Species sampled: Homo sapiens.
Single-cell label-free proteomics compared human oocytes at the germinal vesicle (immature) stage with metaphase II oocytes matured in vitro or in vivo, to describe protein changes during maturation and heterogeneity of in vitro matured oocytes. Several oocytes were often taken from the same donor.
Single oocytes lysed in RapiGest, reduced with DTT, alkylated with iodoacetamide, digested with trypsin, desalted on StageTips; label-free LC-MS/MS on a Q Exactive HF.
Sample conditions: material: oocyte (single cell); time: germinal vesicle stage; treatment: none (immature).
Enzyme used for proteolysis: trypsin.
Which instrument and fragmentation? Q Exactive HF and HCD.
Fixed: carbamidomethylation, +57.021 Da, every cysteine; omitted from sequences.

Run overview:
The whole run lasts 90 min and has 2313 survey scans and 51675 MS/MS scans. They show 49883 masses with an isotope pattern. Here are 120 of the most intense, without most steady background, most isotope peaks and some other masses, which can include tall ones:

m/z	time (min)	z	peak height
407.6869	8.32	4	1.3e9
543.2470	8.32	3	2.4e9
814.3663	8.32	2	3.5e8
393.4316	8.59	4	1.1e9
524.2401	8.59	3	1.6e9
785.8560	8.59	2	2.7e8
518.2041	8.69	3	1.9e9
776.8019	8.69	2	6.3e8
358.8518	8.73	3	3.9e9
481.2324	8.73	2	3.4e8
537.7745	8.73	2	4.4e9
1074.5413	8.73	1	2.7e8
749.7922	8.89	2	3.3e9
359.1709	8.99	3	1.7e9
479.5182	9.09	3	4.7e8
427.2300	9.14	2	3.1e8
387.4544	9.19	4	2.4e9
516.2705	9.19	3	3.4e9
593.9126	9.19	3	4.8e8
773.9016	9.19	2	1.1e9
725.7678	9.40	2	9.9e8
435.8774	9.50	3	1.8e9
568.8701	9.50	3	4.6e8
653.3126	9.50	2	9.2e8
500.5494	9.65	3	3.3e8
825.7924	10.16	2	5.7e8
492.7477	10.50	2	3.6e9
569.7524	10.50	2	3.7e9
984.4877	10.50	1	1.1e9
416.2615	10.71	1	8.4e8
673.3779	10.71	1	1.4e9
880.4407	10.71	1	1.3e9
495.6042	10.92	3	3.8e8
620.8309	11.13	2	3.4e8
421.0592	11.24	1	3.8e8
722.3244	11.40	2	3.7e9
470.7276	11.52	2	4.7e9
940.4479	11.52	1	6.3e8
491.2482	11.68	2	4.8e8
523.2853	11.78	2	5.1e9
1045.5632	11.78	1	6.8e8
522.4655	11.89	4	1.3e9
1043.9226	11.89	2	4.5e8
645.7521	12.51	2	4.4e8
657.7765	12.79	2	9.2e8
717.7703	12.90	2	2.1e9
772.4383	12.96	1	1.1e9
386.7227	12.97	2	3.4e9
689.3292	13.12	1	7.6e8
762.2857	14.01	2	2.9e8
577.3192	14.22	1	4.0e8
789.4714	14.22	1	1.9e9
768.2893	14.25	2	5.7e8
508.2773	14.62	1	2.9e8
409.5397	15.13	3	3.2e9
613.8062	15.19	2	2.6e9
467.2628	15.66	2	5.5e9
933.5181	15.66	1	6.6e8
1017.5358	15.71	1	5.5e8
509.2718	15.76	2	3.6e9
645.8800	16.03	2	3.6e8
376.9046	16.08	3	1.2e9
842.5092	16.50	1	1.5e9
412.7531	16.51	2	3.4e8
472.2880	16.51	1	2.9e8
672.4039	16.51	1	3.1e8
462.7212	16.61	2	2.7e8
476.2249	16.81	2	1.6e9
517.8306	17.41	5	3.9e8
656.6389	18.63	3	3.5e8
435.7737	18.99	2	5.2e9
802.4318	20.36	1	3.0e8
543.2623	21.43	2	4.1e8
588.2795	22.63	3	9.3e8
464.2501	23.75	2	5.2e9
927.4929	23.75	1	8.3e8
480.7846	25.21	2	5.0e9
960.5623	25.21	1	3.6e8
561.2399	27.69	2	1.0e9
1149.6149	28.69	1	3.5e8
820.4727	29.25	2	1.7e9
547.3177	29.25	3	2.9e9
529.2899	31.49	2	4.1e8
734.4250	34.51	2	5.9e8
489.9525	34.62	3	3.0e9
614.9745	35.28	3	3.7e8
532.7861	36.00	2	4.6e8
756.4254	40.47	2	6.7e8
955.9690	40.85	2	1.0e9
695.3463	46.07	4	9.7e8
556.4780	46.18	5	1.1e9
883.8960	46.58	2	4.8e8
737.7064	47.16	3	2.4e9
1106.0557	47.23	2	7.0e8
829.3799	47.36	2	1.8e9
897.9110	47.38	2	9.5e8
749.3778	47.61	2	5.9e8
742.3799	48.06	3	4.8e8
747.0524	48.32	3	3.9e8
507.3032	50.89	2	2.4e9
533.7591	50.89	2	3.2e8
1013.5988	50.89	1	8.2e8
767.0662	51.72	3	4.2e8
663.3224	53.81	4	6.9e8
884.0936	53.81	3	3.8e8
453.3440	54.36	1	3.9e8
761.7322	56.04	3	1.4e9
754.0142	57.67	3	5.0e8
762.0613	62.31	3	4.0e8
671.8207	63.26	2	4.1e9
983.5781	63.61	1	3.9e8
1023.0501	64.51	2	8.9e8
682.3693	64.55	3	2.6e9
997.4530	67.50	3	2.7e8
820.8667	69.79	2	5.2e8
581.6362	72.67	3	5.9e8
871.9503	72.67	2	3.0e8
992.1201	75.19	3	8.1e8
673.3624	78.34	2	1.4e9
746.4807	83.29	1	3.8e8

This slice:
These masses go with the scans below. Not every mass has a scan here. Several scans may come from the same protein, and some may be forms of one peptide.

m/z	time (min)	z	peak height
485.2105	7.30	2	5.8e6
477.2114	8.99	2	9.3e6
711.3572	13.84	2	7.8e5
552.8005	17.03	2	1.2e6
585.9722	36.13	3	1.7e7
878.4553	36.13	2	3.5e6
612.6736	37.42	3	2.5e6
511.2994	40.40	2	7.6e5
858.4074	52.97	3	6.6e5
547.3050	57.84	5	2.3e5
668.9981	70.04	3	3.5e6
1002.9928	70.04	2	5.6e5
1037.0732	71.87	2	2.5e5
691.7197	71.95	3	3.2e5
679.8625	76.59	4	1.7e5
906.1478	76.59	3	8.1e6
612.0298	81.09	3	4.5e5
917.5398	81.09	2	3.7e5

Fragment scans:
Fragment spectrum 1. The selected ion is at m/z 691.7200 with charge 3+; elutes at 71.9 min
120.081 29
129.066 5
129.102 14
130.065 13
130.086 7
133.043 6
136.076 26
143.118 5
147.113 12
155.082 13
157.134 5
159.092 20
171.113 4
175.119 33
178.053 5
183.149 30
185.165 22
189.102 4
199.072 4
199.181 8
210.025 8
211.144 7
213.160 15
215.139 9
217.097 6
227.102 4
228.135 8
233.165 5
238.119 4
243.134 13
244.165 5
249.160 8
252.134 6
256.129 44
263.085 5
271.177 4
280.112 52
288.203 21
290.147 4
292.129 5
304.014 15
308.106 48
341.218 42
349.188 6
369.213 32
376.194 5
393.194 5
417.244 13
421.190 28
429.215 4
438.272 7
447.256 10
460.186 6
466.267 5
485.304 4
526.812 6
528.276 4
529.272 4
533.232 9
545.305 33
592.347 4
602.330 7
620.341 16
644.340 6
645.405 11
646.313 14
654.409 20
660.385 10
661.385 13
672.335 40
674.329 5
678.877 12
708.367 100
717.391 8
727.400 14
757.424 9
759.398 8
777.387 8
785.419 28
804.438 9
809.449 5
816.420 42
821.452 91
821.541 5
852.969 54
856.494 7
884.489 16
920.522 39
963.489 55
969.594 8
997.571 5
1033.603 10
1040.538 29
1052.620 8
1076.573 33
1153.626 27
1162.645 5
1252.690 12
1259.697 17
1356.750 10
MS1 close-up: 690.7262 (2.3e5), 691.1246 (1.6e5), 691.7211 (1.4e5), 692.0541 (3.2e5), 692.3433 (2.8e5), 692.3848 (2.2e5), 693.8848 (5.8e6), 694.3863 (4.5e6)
Peak assignments:
- y1, 175.119
- y2, 288.203
- y3, 417.244
- y4, 545.305
- y5, 708.367
- y6, 821.452
- y7, 920.522
- y8, 1033.603
- y9, 1162.645
- y10, 1259.697
- y11, 1356.750
- y11^2, 678.877
- y12^2, 727.400
- y14^2, 804.438
- y15^2, 852.969
- b3, 256.129
- b4, 369.213
- b5, 466.267
- b7, 620.341
- b8, 717.391
- b11, 1040.538
- b12, 1153.626
- b13, 1252.690
- y2-NH3, 271.177
- y4-NH3, 528.276
- b3-H2O, 238.119
- b7-H2O, 602.330
- a3, 228.135
- a4, 341.218
- a5, 438.272
- a7, 592.347
- internal GP, 155.082
- internal PL-CO, 183.149
- internal IV-CO, 185.165
- internal PL, 211.144
- internal IV, 213.160
- internal EI-CO, 215.139
- internal PE, 227.102
- internal EI, 243.134
- internal PPG, 252.134
- internal YQ, 292.129
- internal PPGP, 349.188
- Imm-Y, 136.076
Rank 1: TGPLPPGPPPEIVIYQELR
P(correct): 99%
Other possibilities: -
Protein: Prostaglandin reductase 1 (PTGR1, Q14914)

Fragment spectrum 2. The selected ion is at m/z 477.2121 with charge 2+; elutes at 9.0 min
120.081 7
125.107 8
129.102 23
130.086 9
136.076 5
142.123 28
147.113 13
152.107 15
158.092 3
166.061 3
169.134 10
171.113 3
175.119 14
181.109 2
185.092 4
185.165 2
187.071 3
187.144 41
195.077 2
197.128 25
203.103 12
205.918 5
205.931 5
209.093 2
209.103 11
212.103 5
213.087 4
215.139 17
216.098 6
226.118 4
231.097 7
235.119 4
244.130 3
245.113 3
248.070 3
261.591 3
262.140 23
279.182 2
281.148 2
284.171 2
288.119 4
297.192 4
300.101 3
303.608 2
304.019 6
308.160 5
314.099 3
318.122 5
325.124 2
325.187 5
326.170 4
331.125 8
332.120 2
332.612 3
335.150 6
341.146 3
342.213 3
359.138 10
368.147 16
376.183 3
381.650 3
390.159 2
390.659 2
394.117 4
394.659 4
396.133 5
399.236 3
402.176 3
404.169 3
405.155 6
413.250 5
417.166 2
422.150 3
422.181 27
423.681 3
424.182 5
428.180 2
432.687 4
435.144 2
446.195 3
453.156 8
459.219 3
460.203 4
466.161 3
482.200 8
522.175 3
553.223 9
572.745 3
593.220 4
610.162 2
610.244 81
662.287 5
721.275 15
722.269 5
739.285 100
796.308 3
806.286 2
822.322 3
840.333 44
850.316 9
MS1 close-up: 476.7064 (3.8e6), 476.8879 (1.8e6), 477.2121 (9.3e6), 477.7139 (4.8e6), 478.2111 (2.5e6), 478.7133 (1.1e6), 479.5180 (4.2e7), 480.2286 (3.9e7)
Peak assignments:
- y1, 175.119
- y2, 335.150
- y3, 422.181
- y4, 553.223
- y5, 610.244
- y6, 739.285
- y7, 840.333
- b2, 215.139
- y1-NH3, 158.092
- y2-NH3, 318.122
- y3-H2O, 404.169
- y3-NH3, 405.155
- y5-NH3, 593.220
- y6-H2O, 721.275
- y7-H2O, 822.322
- b2-H2O, 197.128
- b3-H2O, 326.170
- a2, 187.144
- internal EG, 187.071
- internal TE-CO, 203.103
- internal TE-H2O, 213.087
- internal TE, 231.097
- internal SC, 248.070
- internal TEG, 288.119
Rank 1: LTEGMSCR
P(correct): 99%
Other possibilities: -
Protein: ATPase family AAA domain-containing protein 3C (ATAD3C, Q5T2N8)

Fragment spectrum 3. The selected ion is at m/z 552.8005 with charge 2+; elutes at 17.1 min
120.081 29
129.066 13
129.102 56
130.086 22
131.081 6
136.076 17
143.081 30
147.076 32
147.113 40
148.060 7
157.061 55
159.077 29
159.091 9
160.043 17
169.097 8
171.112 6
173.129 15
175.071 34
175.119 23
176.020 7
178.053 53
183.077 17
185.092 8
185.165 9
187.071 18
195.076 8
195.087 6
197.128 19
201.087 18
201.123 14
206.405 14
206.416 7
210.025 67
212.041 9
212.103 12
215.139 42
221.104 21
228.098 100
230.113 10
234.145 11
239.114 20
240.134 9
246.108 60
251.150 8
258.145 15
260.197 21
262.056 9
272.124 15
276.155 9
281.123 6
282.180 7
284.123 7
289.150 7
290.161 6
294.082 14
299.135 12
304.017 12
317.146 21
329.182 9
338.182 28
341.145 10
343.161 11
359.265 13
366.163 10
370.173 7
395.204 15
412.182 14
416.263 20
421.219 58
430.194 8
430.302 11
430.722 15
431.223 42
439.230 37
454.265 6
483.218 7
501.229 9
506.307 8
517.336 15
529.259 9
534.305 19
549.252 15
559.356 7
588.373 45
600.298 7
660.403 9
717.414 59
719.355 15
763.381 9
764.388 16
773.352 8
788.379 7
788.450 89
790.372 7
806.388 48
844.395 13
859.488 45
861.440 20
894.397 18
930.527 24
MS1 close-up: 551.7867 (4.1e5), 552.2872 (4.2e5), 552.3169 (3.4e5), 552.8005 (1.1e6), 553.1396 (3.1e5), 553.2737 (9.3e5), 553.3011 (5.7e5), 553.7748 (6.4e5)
Peak assignments:
- y1, 147.113
- y2, 260.197
- y3, 359.265
- y4, 430.302
- y5, 517.336
- y6, 588.373
- y7, 717.414
- y8, 788.450
- y9, 859.488
- y10, 930.527
- b2, 175.071
- b3, 246.108
- b4, 317.146
- y1-H2O, 129.102
- y1-NH3, 130.086
- b2-H2O, 157.061
- b3-H2O, 228.098
- b4-H2O, 299.135
- b5-H2O, 370.173
- a2, 147.076
- a4, 289.150
- internal SAA-H2O, 212.103
- internal SAA, 230.113
- internal SAV-H2O, 240.134
- internal SAV, 258.145
- internal AAE, 272.124
- internal ASAV, 329.182
- internal AAAE, 343.161
Rank 1: SSAAAEASAVLK
P(correct): 99%
Other possibilities: -
Protein: Alanine aminotransferase 2 (GPT2, Q8TD30)

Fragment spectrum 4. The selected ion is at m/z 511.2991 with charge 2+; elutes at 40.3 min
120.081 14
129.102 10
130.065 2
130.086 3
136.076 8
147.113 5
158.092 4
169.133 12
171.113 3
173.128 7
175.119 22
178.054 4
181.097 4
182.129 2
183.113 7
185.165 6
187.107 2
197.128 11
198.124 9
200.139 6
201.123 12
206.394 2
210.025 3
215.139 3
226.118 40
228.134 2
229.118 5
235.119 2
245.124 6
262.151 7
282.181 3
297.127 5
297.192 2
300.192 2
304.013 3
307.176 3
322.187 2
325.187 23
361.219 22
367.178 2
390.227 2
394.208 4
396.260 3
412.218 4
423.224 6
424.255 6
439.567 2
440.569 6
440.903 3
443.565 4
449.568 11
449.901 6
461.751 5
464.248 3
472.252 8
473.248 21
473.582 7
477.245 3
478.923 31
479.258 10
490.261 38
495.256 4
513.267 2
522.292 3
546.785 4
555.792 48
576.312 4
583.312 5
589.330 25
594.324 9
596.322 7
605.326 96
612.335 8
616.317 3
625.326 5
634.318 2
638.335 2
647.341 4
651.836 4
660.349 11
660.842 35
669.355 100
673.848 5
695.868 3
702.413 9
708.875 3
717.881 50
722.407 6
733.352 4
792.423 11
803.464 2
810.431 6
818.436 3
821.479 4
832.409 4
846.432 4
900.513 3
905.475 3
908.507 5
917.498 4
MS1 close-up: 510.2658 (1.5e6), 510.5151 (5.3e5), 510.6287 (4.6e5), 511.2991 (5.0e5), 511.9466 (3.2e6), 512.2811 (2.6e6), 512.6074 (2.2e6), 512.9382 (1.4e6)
Peak assignments:
- y1, 147.113
- y3, 423.224
- y4, 522.292
- y6, 722.407
- y7, 821.479
- y8, 908.507
- b2, 201.123
- b3, 300.192
- y1-H2O, 129.102
- y1-NH3, 130.086
- y7-H2O, 803.464
- b2-H2O, 183.113
- b3-H2O, 282.181
- a2, 173.128
- Imm-F, 120.081
Rank 1: LSVTVVFEK
P(correct): 90%
Other possibilities: -
Protein: NACHT, LRR and PYD domains-containing protein 14 (NLRP14, Q86W24)

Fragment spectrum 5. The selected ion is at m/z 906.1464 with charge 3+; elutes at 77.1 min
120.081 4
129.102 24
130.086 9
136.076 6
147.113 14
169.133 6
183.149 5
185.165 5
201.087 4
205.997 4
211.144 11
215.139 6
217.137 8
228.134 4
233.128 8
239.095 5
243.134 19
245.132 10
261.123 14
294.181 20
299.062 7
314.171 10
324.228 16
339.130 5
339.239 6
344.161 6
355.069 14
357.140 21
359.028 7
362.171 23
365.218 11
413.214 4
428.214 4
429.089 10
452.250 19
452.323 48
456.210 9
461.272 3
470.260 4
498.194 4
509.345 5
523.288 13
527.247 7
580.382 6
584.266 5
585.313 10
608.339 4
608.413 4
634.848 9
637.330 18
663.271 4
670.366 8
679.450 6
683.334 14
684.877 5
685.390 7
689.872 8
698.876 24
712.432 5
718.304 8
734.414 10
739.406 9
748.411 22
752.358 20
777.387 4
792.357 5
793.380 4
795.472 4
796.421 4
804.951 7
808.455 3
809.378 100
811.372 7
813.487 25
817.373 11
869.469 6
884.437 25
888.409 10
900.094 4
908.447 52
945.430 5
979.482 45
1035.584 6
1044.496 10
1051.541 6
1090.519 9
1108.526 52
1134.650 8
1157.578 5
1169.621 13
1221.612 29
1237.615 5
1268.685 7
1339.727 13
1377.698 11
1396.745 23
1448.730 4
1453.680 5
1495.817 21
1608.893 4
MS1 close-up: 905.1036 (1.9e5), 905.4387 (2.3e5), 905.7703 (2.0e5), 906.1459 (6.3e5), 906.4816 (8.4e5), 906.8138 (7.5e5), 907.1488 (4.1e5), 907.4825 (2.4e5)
Peak assignments:
- y1, 147.113
- y2, 294.181
- y3, 365.218
- y4, 452.250
- y5, 523.288
- y6, 637.330
- y7, 752.358
- y8, 809.378
- y9, 908.447
- y10, 979.482
- y11, 1108.526
- y12, 1221.612
- y14, 1377.698
- y15, 1448.730
- b3, 339.239
- b4, 452.323
- b6, 712.432
- b7, 813.487
- b11, 1169.621
- b11^2, 585.313
- b12, 1268.685
- b12^2, 634.848
- b13, 1339.727
- b13^2, 670.366
- b14, 1396.745
- b14^2, 698.876
- b15, 1495.817
- b15^2, 748.411
- b16, 1608.893
- b16^2, 804.951
- b17^2, 869.469
- y1-H2O, 129.102
- y1-NH3, 130.086
- y8-NH3, 792.357
- y11-H2O, 1090.519
- y25-NH3^2, 1237.615
- b7-H2O, 795.472
- b14-H2O^2, 689.872
- b15-H2O^2, 739.406
- internal PL-CO, 183.149
- internal EA, 201.087
- internal PL, 211.144
- internal IE-CO, 215.139
- internal VAG, 228.134
- internal PY-CO, 233.128
- internal IE, 243.134
- internal PY, 261.123
- internal IEA, 314.171
- internal PLL, 324.228
- internal PYT-H2O, 344.161
- internal PGSD, 357.140
- internal PYT, 362.171
- internal PGSDV, 456.210
- internal PGSDVA, 527.247
- internal PLLPYT, 685.390
- Imm-F, 120.081
- Imm-Y, 136.076
Rank 1: KPLLPYTPGSDVAGVIEAVGDNASAFK
P(correct): 99%
Other possibilities: -
Protein: Quinone oxidoreductase (CRYZ, Q08257)

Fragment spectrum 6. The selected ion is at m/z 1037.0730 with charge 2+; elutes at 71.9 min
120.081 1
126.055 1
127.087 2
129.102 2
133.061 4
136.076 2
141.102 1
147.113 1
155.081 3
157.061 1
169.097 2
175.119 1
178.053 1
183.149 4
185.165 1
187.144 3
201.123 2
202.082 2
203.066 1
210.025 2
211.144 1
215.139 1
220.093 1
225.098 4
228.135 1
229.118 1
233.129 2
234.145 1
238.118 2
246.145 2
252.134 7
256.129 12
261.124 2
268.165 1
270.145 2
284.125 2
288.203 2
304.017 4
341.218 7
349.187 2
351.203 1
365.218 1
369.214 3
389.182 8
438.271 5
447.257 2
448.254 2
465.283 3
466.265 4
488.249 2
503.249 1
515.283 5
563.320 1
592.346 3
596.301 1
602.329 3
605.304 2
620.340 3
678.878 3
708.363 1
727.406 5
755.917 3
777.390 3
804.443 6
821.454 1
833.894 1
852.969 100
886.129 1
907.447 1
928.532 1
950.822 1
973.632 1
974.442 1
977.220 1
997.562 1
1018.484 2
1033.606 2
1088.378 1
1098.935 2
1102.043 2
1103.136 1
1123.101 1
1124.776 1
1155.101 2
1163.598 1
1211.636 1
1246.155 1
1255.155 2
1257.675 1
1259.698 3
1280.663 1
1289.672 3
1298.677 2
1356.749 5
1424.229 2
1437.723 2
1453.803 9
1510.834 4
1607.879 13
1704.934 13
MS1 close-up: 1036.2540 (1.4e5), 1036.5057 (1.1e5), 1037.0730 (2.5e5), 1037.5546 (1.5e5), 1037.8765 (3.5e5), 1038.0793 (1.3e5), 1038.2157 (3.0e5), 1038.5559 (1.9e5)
Same neutral mass as scan 1, in a different charge state and at about the same time. The peaks in common include that scan's y6, y8, y10, y11, y11^2, y12^2, y14^2 and y15^2.
Peak assignments:
- y1, 175.119
- y2, 288.203
- y5, 708.363
- y6, 821.454
- y8, 1033.606
- y10, 1259.698
- y11, 1356.749
- y11^2, 678.878
- y12, 1453.803
- y12^2, 727.406
- y13, 1510.834
- y13^2, 755.917
- y14, 1607.879
- y14^2, 804.443
- y15, 1704.934
- y15^2, 852.969
- b3, 256.129
- b4, 369.214
- b5, 466.265
- b6, 563.320
- b7, 620.340
- b3-H2O, 238.118
- b4-H2O, 351.203
- b5-H2O, 448.254
- b7-H2O, 602.329
- a3, 228.135
- a4, 341.218
- a5, 438.271
- a7, 592.346
- internal GP-CO, 127.087
- internal GP, 155.081
- internal PL-CO, 183.149
- internal PL, 211.144
- internal PPG, 252.134
- internal GPL, 268.165
- internal PPGP, 349.187
- internal GPLP, 365.218
- Imm-Y, 136.076
Rank 1: TGPLPPGPPPEIVIYQELR
P(correct): 99%
Other possibilities: -
Protein: Prostaglandin reductase 1 (PTGR1, Q14914)

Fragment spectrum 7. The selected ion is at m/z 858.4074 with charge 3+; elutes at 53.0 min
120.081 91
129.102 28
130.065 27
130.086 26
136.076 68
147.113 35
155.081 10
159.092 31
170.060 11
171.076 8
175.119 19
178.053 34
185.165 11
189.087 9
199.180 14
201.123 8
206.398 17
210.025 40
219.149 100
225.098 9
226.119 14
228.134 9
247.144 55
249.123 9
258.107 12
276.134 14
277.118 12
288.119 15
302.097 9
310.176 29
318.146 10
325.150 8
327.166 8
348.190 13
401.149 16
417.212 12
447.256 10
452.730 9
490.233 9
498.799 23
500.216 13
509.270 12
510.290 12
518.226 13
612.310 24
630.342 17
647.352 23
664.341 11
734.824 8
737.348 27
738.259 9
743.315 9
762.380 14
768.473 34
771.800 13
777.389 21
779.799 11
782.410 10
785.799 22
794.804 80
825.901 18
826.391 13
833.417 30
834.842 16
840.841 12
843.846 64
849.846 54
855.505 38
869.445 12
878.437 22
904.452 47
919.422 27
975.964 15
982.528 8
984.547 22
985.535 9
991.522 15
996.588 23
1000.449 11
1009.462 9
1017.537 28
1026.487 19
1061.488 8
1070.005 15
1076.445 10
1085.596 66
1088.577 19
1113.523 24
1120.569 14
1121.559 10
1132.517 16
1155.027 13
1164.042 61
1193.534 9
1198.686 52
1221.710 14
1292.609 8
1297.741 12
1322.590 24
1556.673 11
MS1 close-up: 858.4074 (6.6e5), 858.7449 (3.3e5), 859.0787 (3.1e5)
Peak assignments:
- y1, 147.113
- y2, 310.176
- y4, 510.290
- y5, 647.352
- y6, 762.380
- y7, 833.417
- y7^2, 417.212
- y8, 904.452
- y8^2, 452.730
- y9, 1017.537
- y9^2, 509.270
- y10, 1088.577
- y13^2, 737.348
- y17^2, 919.422
- y18^2, 975.964
- y19^2, 1026.487
- y20^2, 1070.005
- y21^2, 1113.523
- y22^2, 1164.042
- b2, 247.144
- b3, 348.190
- b13, 1322.590
- b15, 1556.673
- b22^2, 1132.517
- y1-H2O, 129.102
- y1-NH3, 130.086
- y20-NH3^2, 1061.488
- y22-H2O^2, 1155.027
- a2, 219.149
- internal TS-H2O, 171.076
- internal TS, 189.087
- internal IS, 201.123
- internal FT, 249.123
- internal AAD, 258.107
- Imm-F, 120.081
- Imm-Y, 136.076
Rank 1: VFTSSTISGGYAEYALAADHTVYK plus a sodium ion in place of a proton (+21.982 Da), site not determined
P(correct): 90%
Other possibilities: -
Protein: Quinone oxidoreductase (CRYZ, Q08257)

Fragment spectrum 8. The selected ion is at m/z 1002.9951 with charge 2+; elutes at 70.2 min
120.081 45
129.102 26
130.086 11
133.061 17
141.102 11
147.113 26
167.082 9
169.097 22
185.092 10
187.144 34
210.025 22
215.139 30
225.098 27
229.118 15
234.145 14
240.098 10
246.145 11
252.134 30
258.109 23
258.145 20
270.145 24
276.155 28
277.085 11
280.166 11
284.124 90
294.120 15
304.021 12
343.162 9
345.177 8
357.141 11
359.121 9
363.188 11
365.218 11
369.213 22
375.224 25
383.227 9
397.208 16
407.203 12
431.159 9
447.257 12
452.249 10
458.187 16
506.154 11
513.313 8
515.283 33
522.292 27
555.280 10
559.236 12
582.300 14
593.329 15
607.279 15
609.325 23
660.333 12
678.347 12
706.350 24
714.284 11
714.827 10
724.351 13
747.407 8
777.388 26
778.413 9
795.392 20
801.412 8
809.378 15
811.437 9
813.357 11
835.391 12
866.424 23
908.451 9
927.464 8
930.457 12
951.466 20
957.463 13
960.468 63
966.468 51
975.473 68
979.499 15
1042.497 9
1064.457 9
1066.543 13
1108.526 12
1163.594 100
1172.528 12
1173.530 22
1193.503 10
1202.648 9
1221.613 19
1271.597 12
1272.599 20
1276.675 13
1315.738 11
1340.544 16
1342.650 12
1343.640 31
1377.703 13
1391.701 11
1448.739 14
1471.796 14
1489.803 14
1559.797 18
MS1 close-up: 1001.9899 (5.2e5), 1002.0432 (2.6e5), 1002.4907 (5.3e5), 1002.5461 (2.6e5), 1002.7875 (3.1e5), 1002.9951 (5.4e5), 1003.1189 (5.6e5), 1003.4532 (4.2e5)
Compared with scan 5, this peptide measures about 711.44 Da lighter. The peaks in common include that scan's y3, y4, y8, y9, y11, y12, y14 and y15. Moved by the same mass: that scan's b11 to 458.187 (b5 here).
Peak assignments:
- y1, 147.113
- y3, 365.218
- y4, 452.249
- y8, 809.378
- y9, 908.451
- y11, 1108.526
- y12, 1221.613
- y14, 1377.703
- y15, 1448.739
- b4, 343.162
- b5, 458.187
- y1-H2O, 129.102
- y1-NH3, 130.086
- y18-H2O^2, 866.424
- Imm-F, 120.081
Rank 1: TPGSDVAGVIEAVGDNASAFK
P(correct): 90%
Other possibilities: -
Protein: Quinone oxidoreductase (CRYZ, Q08257)

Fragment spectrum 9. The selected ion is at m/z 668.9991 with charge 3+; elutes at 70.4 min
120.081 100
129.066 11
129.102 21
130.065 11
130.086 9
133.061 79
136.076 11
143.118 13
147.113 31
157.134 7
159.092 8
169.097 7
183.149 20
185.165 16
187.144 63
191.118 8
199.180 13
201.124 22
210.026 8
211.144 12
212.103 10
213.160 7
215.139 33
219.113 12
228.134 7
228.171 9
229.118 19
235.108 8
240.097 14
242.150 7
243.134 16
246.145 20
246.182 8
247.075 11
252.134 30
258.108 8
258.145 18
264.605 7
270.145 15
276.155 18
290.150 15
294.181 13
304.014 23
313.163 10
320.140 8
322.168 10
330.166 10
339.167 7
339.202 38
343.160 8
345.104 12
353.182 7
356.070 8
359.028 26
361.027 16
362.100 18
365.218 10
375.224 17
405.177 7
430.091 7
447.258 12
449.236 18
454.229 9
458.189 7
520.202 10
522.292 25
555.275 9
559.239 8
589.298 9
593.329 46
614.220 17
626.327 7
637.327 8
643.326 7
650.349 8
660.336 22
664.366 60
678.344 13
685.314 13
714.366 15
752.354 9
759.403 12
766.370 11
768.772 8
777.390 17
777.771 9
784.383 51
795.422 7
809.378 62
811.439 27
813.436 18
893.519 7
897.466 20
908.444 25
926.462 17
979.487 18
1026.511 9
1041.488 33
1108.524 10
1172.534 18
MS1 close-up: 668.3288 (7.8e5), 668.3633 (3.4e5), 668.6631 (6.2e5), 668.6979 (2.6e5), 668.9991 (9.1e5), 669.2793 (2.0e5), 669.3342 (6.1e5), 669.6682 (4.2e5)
The same neutral mass as scan 8, at another charge and at about the same time. Recurring here: that scan's b4, b5, y1, y3, y8, y9 and y11.
Peak assignments:
- y1, 147.113
- y2, 294.181
- y3, 365.218
- y6, 637.327
- y7, 752.354
- y8, 809.378
- y9, 908.444
- y10, 979.487
- y11, 1108.524
- b4, 343.160
- b5, 458.189
- b8, 685.314
- b9, 784.383
- b10, 897.466
- b11, 1026.511
- y1-H2O, 129.102
- y1-NH3, 130.086
- b9-H2O, 766.370
- a3, 228.134
- Imm-F, 120.081
Rank 1: TPGSDVAGVIEAVGDNASAFK
P(correct): 99%
Other possibilities: -
Protein: Quinone oxidoreductase (CRYZ, Q08257)

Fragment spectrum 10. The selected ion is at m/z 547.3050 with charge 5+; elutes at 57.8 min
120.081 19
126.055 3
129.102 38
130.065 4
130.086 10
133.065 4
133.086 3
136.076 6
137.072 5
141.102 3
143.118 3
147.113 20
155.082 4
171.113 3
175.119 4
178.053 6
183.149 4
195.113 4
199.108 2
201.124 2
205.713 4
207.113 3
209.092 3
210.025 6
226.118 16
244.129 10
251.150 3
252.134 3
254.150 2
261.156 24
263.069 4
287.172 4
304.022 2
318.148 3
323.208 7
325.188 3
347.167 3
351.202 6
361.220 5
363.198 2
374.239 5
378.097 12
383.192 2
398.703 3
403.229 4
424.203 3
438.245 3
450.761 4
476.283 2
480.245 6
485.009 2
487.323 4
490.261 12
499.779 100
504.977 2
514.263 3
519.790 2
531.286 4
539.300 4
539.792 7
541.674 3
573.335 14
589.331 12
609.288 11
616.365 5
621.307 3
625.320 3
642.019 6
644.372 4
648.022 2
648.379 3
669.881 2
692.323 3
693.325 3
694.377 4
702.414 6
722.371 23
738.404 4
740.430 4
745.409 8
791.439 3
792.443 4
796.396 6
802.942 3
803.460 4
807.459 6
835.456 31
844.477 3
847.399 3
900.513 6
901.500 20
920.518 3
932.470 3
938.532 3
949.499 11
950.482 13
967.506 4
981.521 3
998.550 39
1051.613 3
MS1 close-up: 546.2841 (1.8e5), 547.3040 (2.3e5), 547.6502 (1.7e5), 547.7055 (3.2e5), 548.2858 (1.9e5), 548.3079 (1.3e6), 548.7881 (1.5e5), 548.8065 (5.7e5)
Peak assignments:
- y1, 147.113
- y4, 403.229
- y5, 531.286
- y6, 644.372
- y7, 791.439
- y12^2, 669.881
- b4, 438.245
- b6, 648.379
- b9^2, 519.790
- b14^2, 802.942
- b17^3, 648.022
- y1-H2O, 129.102
- y1-NH3, 130.086
- y2-NH3, 201.124
- y5-NH3, 514.263
- Imm-F, 120.081
Rank 1: RPPSPIKFDLNEPLHLSFLQNAAK
P(correct): 90%
Other possibilities: -
Protein: Ubiquitin-like modifier-activating enzyme 6 (UBA6, A0AVT1)

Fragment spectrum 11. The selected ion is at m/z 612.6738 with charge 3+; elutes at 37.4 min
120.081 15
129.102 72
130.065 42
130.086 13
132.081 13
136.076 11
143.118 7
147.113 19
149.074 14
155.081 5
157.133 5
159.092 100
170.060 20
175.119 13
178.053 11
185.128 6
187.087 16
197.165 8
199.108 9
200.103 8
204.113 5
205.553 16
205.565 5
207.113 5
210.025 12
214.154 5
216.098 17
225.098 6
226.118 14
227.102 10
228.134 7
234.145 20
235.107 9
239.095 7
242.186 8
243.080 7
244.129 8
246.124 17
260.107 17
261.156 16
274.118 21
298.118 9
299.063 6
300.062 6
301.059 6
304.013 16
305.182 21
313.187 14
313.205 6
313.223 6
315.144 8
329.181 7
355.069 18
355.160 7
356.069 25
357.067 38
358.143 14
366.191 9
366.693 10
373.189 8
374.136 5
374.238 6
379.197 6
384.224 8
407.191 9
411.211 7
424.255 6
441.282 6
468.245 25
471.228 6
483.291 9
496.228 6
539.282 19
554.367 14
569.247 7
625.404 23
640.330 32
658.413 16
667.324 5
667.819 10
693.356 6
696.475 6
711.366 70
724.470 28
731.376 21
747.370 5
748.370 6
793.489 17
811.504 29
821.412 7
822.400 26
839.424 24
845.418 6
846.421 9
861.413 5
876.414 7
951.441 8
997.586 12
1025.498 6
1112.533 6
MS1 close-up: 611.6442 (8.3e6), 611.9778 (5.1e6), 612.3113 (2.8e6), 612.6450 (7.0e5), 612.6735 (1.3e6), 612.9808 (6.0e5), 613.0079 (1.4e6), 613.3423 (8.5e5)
Peak assignments:
- y1, 147.113
- y2, 234.145
- y3, 305.182
- y4, 468.245
- y5, 539.282
- y6, 640.330
- y7, 711.366
- y8, 839.424
- y9, 1025.498
- y10, 1112.533
- b2, 242.186
- b3, 313.223
- b4, 441.282
- b5, 554.367
- b6, 625.404
- b6^2, 313.205
- b7, 724.470
- b8, 811.504
- b9, 997.586
- y1-H2O, 129.102
- y1-NH3, 130.086
- y7-H2O, 693.356
- y8-H2O, 821.412
- y8-NH3, 822.400
- y8-H2O^2, 411.211
- b4-NH3, 424.255
- b8-H2O, 793.489
- a7, 696.475
- internal IA-CO, 157.133
- internal IA, 185.128
- internal AQ, 200.103
- internal AY-CO, 207.113
- internal ATA-H2O, 226.118
- internal AY, 235.107
- internal ATA, 244.129
- internal SW-CO, 246.124
- internal SW, 274.118
- internal IAQ, 313.187
- internal WQ, 315.144
- internal AQLA, 384.224
- internal ATAY, 407.191
- Imm-Y, 136.076
- Imm-W, 159.092
Rank 1: KIAQLAVSWQATAYASK
P(correct): 99%
Other possibilities: -
Protein: ATPase family AAA domain-containing protein 3C (ATAD3C, Q5T2N8)
Probably co-isolated: MQLKPM(ox)EINPEMLNK, charge 3, m/z 611.31; its peaks: b2 260.107, y2 261.156, b3 373.189, y3 374.238, y6 731.376, y7 845.418

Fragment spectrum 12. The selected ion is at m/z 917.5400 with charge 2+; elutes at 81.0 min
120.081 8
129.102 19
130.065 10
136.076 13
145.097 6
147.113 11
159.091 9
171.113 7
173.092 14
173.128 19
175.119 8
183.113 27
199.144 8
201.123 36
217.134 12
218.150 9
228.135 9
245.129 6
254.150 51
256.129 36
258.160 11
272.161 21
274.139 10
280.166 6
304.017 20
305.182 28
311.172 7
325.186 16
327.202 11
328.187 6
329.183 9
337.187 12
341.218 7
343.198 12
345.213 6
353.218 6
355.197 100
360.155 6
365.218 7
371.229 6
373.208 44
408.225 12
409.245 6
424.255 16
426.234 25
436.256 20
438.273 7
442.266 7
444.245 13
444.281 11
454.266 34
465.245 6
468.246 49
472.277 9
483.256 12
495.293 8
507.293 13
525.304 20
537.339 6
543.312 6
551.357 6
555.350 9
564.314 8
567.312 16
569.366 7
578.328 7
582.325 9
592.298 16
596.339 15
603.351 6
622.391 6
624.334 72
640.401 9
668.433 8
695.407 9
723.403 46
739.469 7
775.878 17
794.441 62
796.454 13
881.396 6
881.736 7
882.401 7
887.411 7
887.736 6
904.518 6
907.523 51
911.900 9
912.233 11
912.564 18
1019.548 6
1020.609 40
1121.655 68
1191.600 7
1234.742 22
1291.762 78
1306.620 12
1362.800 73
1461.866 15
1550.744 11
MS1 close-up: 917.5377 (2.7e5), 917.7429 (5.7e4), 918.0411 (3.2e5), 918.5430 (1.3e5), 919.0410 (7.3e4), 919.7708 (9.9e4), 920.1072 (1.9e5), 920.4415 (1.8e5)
Peak assignments:
- y1, 147.113
- y2, 218.150
- y3, 305.182
- y4, 468.246
- y5, 567.312
- y6, 624.334
- y7, 723.403
- y8, 794.441
- y9, 907.523
- y9^2, 454.266
- y10, 1020.609
- y11, 1121.655
- y12, 1234.742
- y13, 1291.762
- y14, 1362.800
- y15, 1461.866
- b2, 201.123
- b3, 272.161
- b4, 373.208
- b5, 472.277
- b6, 543.312
- y1-H2O, 129.102
- b2-H2O, 183.113
- b3-H2O, 254.150
- b4-H2O, 355.197
- b6-H2O, 525.304
- b7-H2O, 582.325
- b8-H2O, 695.407
- b9-H2O, 796.454
- a2, 173.128
- a4, 345.213
- a5, 444.281
- internal TA-CO, 145.097
- internal VA, 171.113
- internal TA, 173.092
- internal VAG, 228.135
- internal TAT-H2O, 256.129
- internal TAT, 274.139
- internal AVGV, 327.202
- internal TVAG, 329.183
- internal VAGL, 341.218
- internal ATVA, 343.198
- Imm-Y, 136.076
Rank 1: VTATVAGLTLLAVGVYSAK
P(correct): 99%
Other possibilities: -
Protein: ATPase family AAA domain-containing protein 3C (ATAD3C, Q5T2N8) (or a close relative)

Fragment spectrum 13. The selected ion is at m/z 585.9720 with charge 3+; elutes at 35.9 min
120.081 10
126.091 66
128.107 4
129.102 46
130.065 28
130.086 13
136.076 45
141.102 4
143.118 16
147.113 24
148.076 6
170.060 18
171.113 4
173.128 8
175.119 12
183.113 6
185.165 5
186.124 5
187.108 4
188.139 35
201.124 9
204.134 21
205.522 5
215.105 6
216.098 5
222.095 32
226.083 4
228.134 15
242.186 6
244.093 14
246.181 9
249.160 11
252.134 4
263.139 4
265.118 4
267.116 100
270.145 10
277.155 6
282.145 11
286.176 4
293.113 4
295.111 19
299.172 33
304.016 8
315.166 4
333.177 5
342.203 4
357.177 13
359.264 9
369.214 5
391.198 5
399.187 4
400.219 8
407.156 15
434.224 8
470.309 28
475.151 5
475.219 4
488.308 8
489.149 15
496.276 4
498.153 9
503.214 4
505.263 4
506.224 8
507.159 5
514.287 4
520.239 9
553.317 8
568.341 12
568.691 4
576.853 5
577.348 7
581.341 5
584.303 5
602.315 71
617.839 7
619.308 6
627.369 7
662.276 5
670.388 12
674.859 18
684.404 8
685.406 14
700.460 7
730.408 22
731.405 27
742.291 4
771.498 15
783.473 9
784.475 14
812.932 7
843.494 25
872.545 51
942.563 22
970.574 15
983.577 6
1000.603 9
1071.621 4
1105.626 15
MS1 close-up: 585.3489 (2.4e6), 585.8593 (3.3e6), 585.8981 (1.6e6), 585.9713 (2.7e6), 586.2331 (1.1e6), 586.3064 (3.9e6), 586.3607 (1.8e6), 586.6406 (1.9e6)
Peak assignments:
- y1, 147.113
- y2, 204.134
- y3, 333.177
- y4, 434.224
- y5, 505.263
- y6, 602.315
- y7, 730.408
- y8, 843.494
- y9, 942.563
- y10, 1105.626
- y10^2, 553.317
- y11^2, 617.839
- y12^2, 674.859
- y13^2, 731.405
- y14^2, 812.932
- b2, 295.111
- y1-H2O, 129.102
- y1-NH3, 130.086
- y2-H2O, 186.124
- y2-NH3, 187.108
- y3-H2O, 315.166
- y6-H2O, 584.303
- a2, 267.116
- internal PAT-H2O, 252.134
- internal PAT, 270.145
- internal LNE, 357.177
- internal YLN, 391.198
- internal PATE, 399.187
- internal NEY, 407.156
- internal NEYV, 506.224
- internal YLNE, 520.239
- Imm-Y, 136.076
Rank 1: MYLNEYVLKPATEGK
P(correct): 99%
Other possibilities: -
Protein: ATPase family AAA domain-containing protein 3C (ATAD3C, Q5T2N8)

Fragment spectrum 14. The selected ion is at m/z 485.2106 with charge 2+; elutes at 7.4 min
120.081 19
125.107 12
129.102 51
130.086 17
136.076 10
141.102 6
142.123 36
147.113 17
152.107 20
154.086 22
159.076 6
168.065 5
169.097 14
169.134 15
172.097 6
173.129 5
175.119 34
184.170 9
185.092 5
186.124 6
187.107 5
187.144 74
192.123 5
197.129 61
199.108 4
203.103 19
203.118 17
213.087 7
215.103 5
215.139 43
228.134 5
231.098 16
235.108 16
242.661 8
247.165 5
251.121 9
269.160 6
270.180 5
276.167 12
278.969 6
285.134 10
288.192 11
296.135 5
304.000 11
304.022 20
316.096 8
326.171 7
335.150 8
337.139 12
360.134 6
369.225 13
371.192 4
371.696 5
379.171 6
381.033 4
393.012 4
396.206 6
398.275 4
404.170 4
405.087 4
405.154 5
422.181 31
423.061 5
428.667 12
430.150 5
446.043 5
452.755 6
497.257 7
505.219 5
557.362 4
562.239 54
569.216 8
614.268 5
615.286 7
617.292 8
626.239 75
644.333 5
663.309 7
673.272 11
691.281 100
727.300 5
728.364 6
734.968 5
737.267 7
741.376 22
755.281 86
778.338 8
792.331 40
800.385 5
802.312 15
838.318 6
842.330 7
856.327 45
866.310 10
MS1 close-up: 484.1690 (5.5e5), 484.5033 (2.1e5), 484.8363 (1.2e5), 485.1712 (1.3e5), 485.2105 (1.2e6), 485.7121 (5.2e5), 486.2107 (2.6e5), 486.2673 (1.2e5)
Against scan 2, the neutral mass is about 16.00 Da heavier. Shared peaks include that scan's b2, y1, y2 and y3. Shifted by that mass: scan 2's y4 to 569.216, y5 to 626.239, y6 to 755.281, y7 to 856.327.
Peak assignments:
- y1, 175.119
- y2, 335.150
- y3, 422.181
- y4, 569.216
- y5, 626.239
- y6, 755.281
- y7, 856.327
- y7^2, 428.667
- b2, 215.139
- y3-H2O, 404.170
- y3-NH3, 405.154
- y4-CH4SO, 505.219
- y5-CH4SO, 562.239
- y6-CH4SO, 691.281
- y6-H2O, 737.267
- y7-CH4SO, 792.331
- y7-H2O, 838.318
- b2-H2O, 197.129
- b3-H2O, 326.171
- a2, 187.144
Rank 1: LTEGM(ox)SCR
P(correct): 99%
Other possibilities: -
Protein: ATPase family AAA domain-containing protein 3C (ATAD3C, Q5T2N8)

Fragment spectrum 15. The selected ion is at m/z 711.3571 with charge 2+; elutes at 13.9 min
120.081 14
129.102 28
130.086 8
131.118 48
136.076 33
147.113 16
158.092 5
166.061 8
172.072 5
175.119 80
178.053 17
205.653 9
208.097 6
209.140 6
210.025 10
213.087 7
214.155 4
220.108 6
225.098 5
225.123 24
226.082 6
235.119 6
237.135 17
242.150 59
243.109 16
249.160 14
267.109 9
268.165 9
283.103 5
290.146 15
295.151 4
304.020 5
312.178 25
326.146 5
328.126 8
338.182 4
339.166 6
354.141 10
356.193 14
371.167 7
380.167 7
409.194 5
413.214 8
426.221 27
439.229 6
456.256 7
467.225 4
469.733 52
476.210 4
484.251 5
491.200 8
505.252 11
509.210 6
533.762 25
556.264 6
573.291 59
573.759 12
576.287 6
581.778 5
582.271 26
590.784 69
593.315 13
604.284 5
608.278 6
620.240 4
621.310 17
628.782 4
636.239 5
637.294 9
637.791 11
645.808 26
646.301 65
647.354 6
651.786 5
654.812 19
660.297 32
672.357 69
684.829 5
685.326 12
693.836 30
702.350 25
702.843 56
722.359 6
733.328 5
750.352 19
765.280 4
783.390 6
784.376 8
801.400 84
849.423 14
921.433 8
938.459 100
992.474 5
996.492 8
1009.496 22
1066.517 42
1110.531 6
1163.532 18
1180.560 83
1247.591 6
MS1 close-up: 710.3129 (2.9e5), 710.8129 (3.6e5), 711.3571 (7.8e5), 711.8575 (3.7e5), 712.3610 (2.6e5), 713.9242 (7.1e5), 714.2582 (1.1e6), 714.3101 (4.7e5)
Peak assignments:
- y1, 175.119
- y2, 312.178
- y3, 426.221
- y4, 573.291
- y5, 672.357
- y6, 801.400
- y7, 938.459
- y7^2, 469.733
- y8, 1009.496
- y8^2, 505.252
- y9, 1066.517
- y9^2, 533.762
- y10, 1180.560
- y10^2, 590.784
- y11^2, 654.812
- b2, 242.150
- b3, 356.193
- b4, 413.214
- b5, 484.251
- b6, 621.310
- b7, 750.352
- b8, 849.423
- b9, 996.492
- b10, 1110.531
- b11, 1247.591
- y1-NH3, 158.092
- y2-NH3, 295.151
- y3-NH3, 409.194
- y4-NH3, 556.264
- y6-H2O, 783.390
- y6-NH3, 784.376
- y7-NH3, 921.433
- y8-NH3, 992.474
- y10-NH3, 1163.532
- y10-H2O^2, 581.778
- y10-NH3^2, 582.271
- y11-H2O^2, 645.808
- y11-NH3^2, 646.301
- b2-NH3, 225.123
- b3-H2O, 338.182
- b3-NH3, 339.166
- b5-NH3, 467.225
- b6-NH3, 604.284
- b7-NH3, 733.328
- a2, 214.155
- a5, 456.256
- a6, 593.315
- a7, 722.359
- prec-H2O^2, 702.350
- prec-NH3^2, 702.843
- internal NG, 172.072
- internal QN, 243.109
- internal HE, 267.109
- internal QNGA, 371.167
- internal NGAH, 380.167
- Imm-F, 120.081
Rank 1: LQNGAHEVFNHR
P(correct): 99%
Other possibilities: -
Protein: Quinone oxidoreductase (CRYZ, Q08257)

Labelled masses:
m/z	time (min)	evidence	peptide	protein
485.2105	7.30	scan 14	LTEGM(ox)SCR	ATAD3C
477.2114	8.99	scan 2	LTEGMSCR	ATAD3C
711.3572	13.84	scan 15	LQNGAHEVFNHR	CRYZ
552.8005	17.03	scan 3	SSAAAEASAVLK	GPT2
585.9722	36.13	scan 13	MYLNEYVLKPATEGK	ATAD3C
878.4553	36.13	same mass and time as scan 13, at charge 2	MYLNEYVLKPATEGK	ATAD3C
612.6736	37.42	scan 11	KIAQLAVSWQATAYASK	ATAD3C
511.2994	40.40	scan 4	LSVTVVFEK	NLRP14
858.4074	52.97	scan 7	VFTSSTISGGYAEYALAADHTVYK with a sodium ion in place of a proton (+21.982 Da) (unlocalised)	CRYZ
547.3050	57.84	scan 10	RPPSPIKFDLNEPLHLSFLQNAAK	UBA6
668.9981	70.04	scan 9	TPGSDVAGVIEAVGDNASAFK	CRYZ
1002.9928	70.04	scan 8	TPGSDVAGVIEAVGDNASAFK	CRYZ
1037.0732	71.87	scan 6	TGPLPPGPPPEIVIYQELR	PTGR1
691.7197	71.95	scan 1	TGPLPPGPPPEIVIYQELR	PTGR1
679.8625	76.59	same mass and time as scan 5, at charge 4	KPLLPYTPGSDVAGVIEAVGDNASAFK	CRYZ
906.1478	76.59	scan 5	KPLLPYTPGSDVAGVIEAVGDNASAFK	CRYZ
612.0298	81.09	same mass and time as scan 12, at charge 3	VTATVAGLTLLAVGVYSAK	ATAD3C (or a close relative)
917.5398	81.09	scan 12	VTATVAGLTLLAVGVYSAK	ATAD3C (or a close relative)

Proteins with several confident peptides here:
- Scans 2, 11, 12, 13 and 14: 4 peptides of ATPase family AAA domain-containing protein 3C (ATAD3C, Q5T2N8). These scans cover residues 71-89, 312-326 and 346-370 of its 411 residues. 1 of the peptides could also come from a close relative.
- Scans 5, 7, 8, 9 and 15: 4 peptides of Quinone oxidoreductase (CRYZ, Q08257). These scans cover residues 62-88, 93-116 and 190-201 of its 329 residues.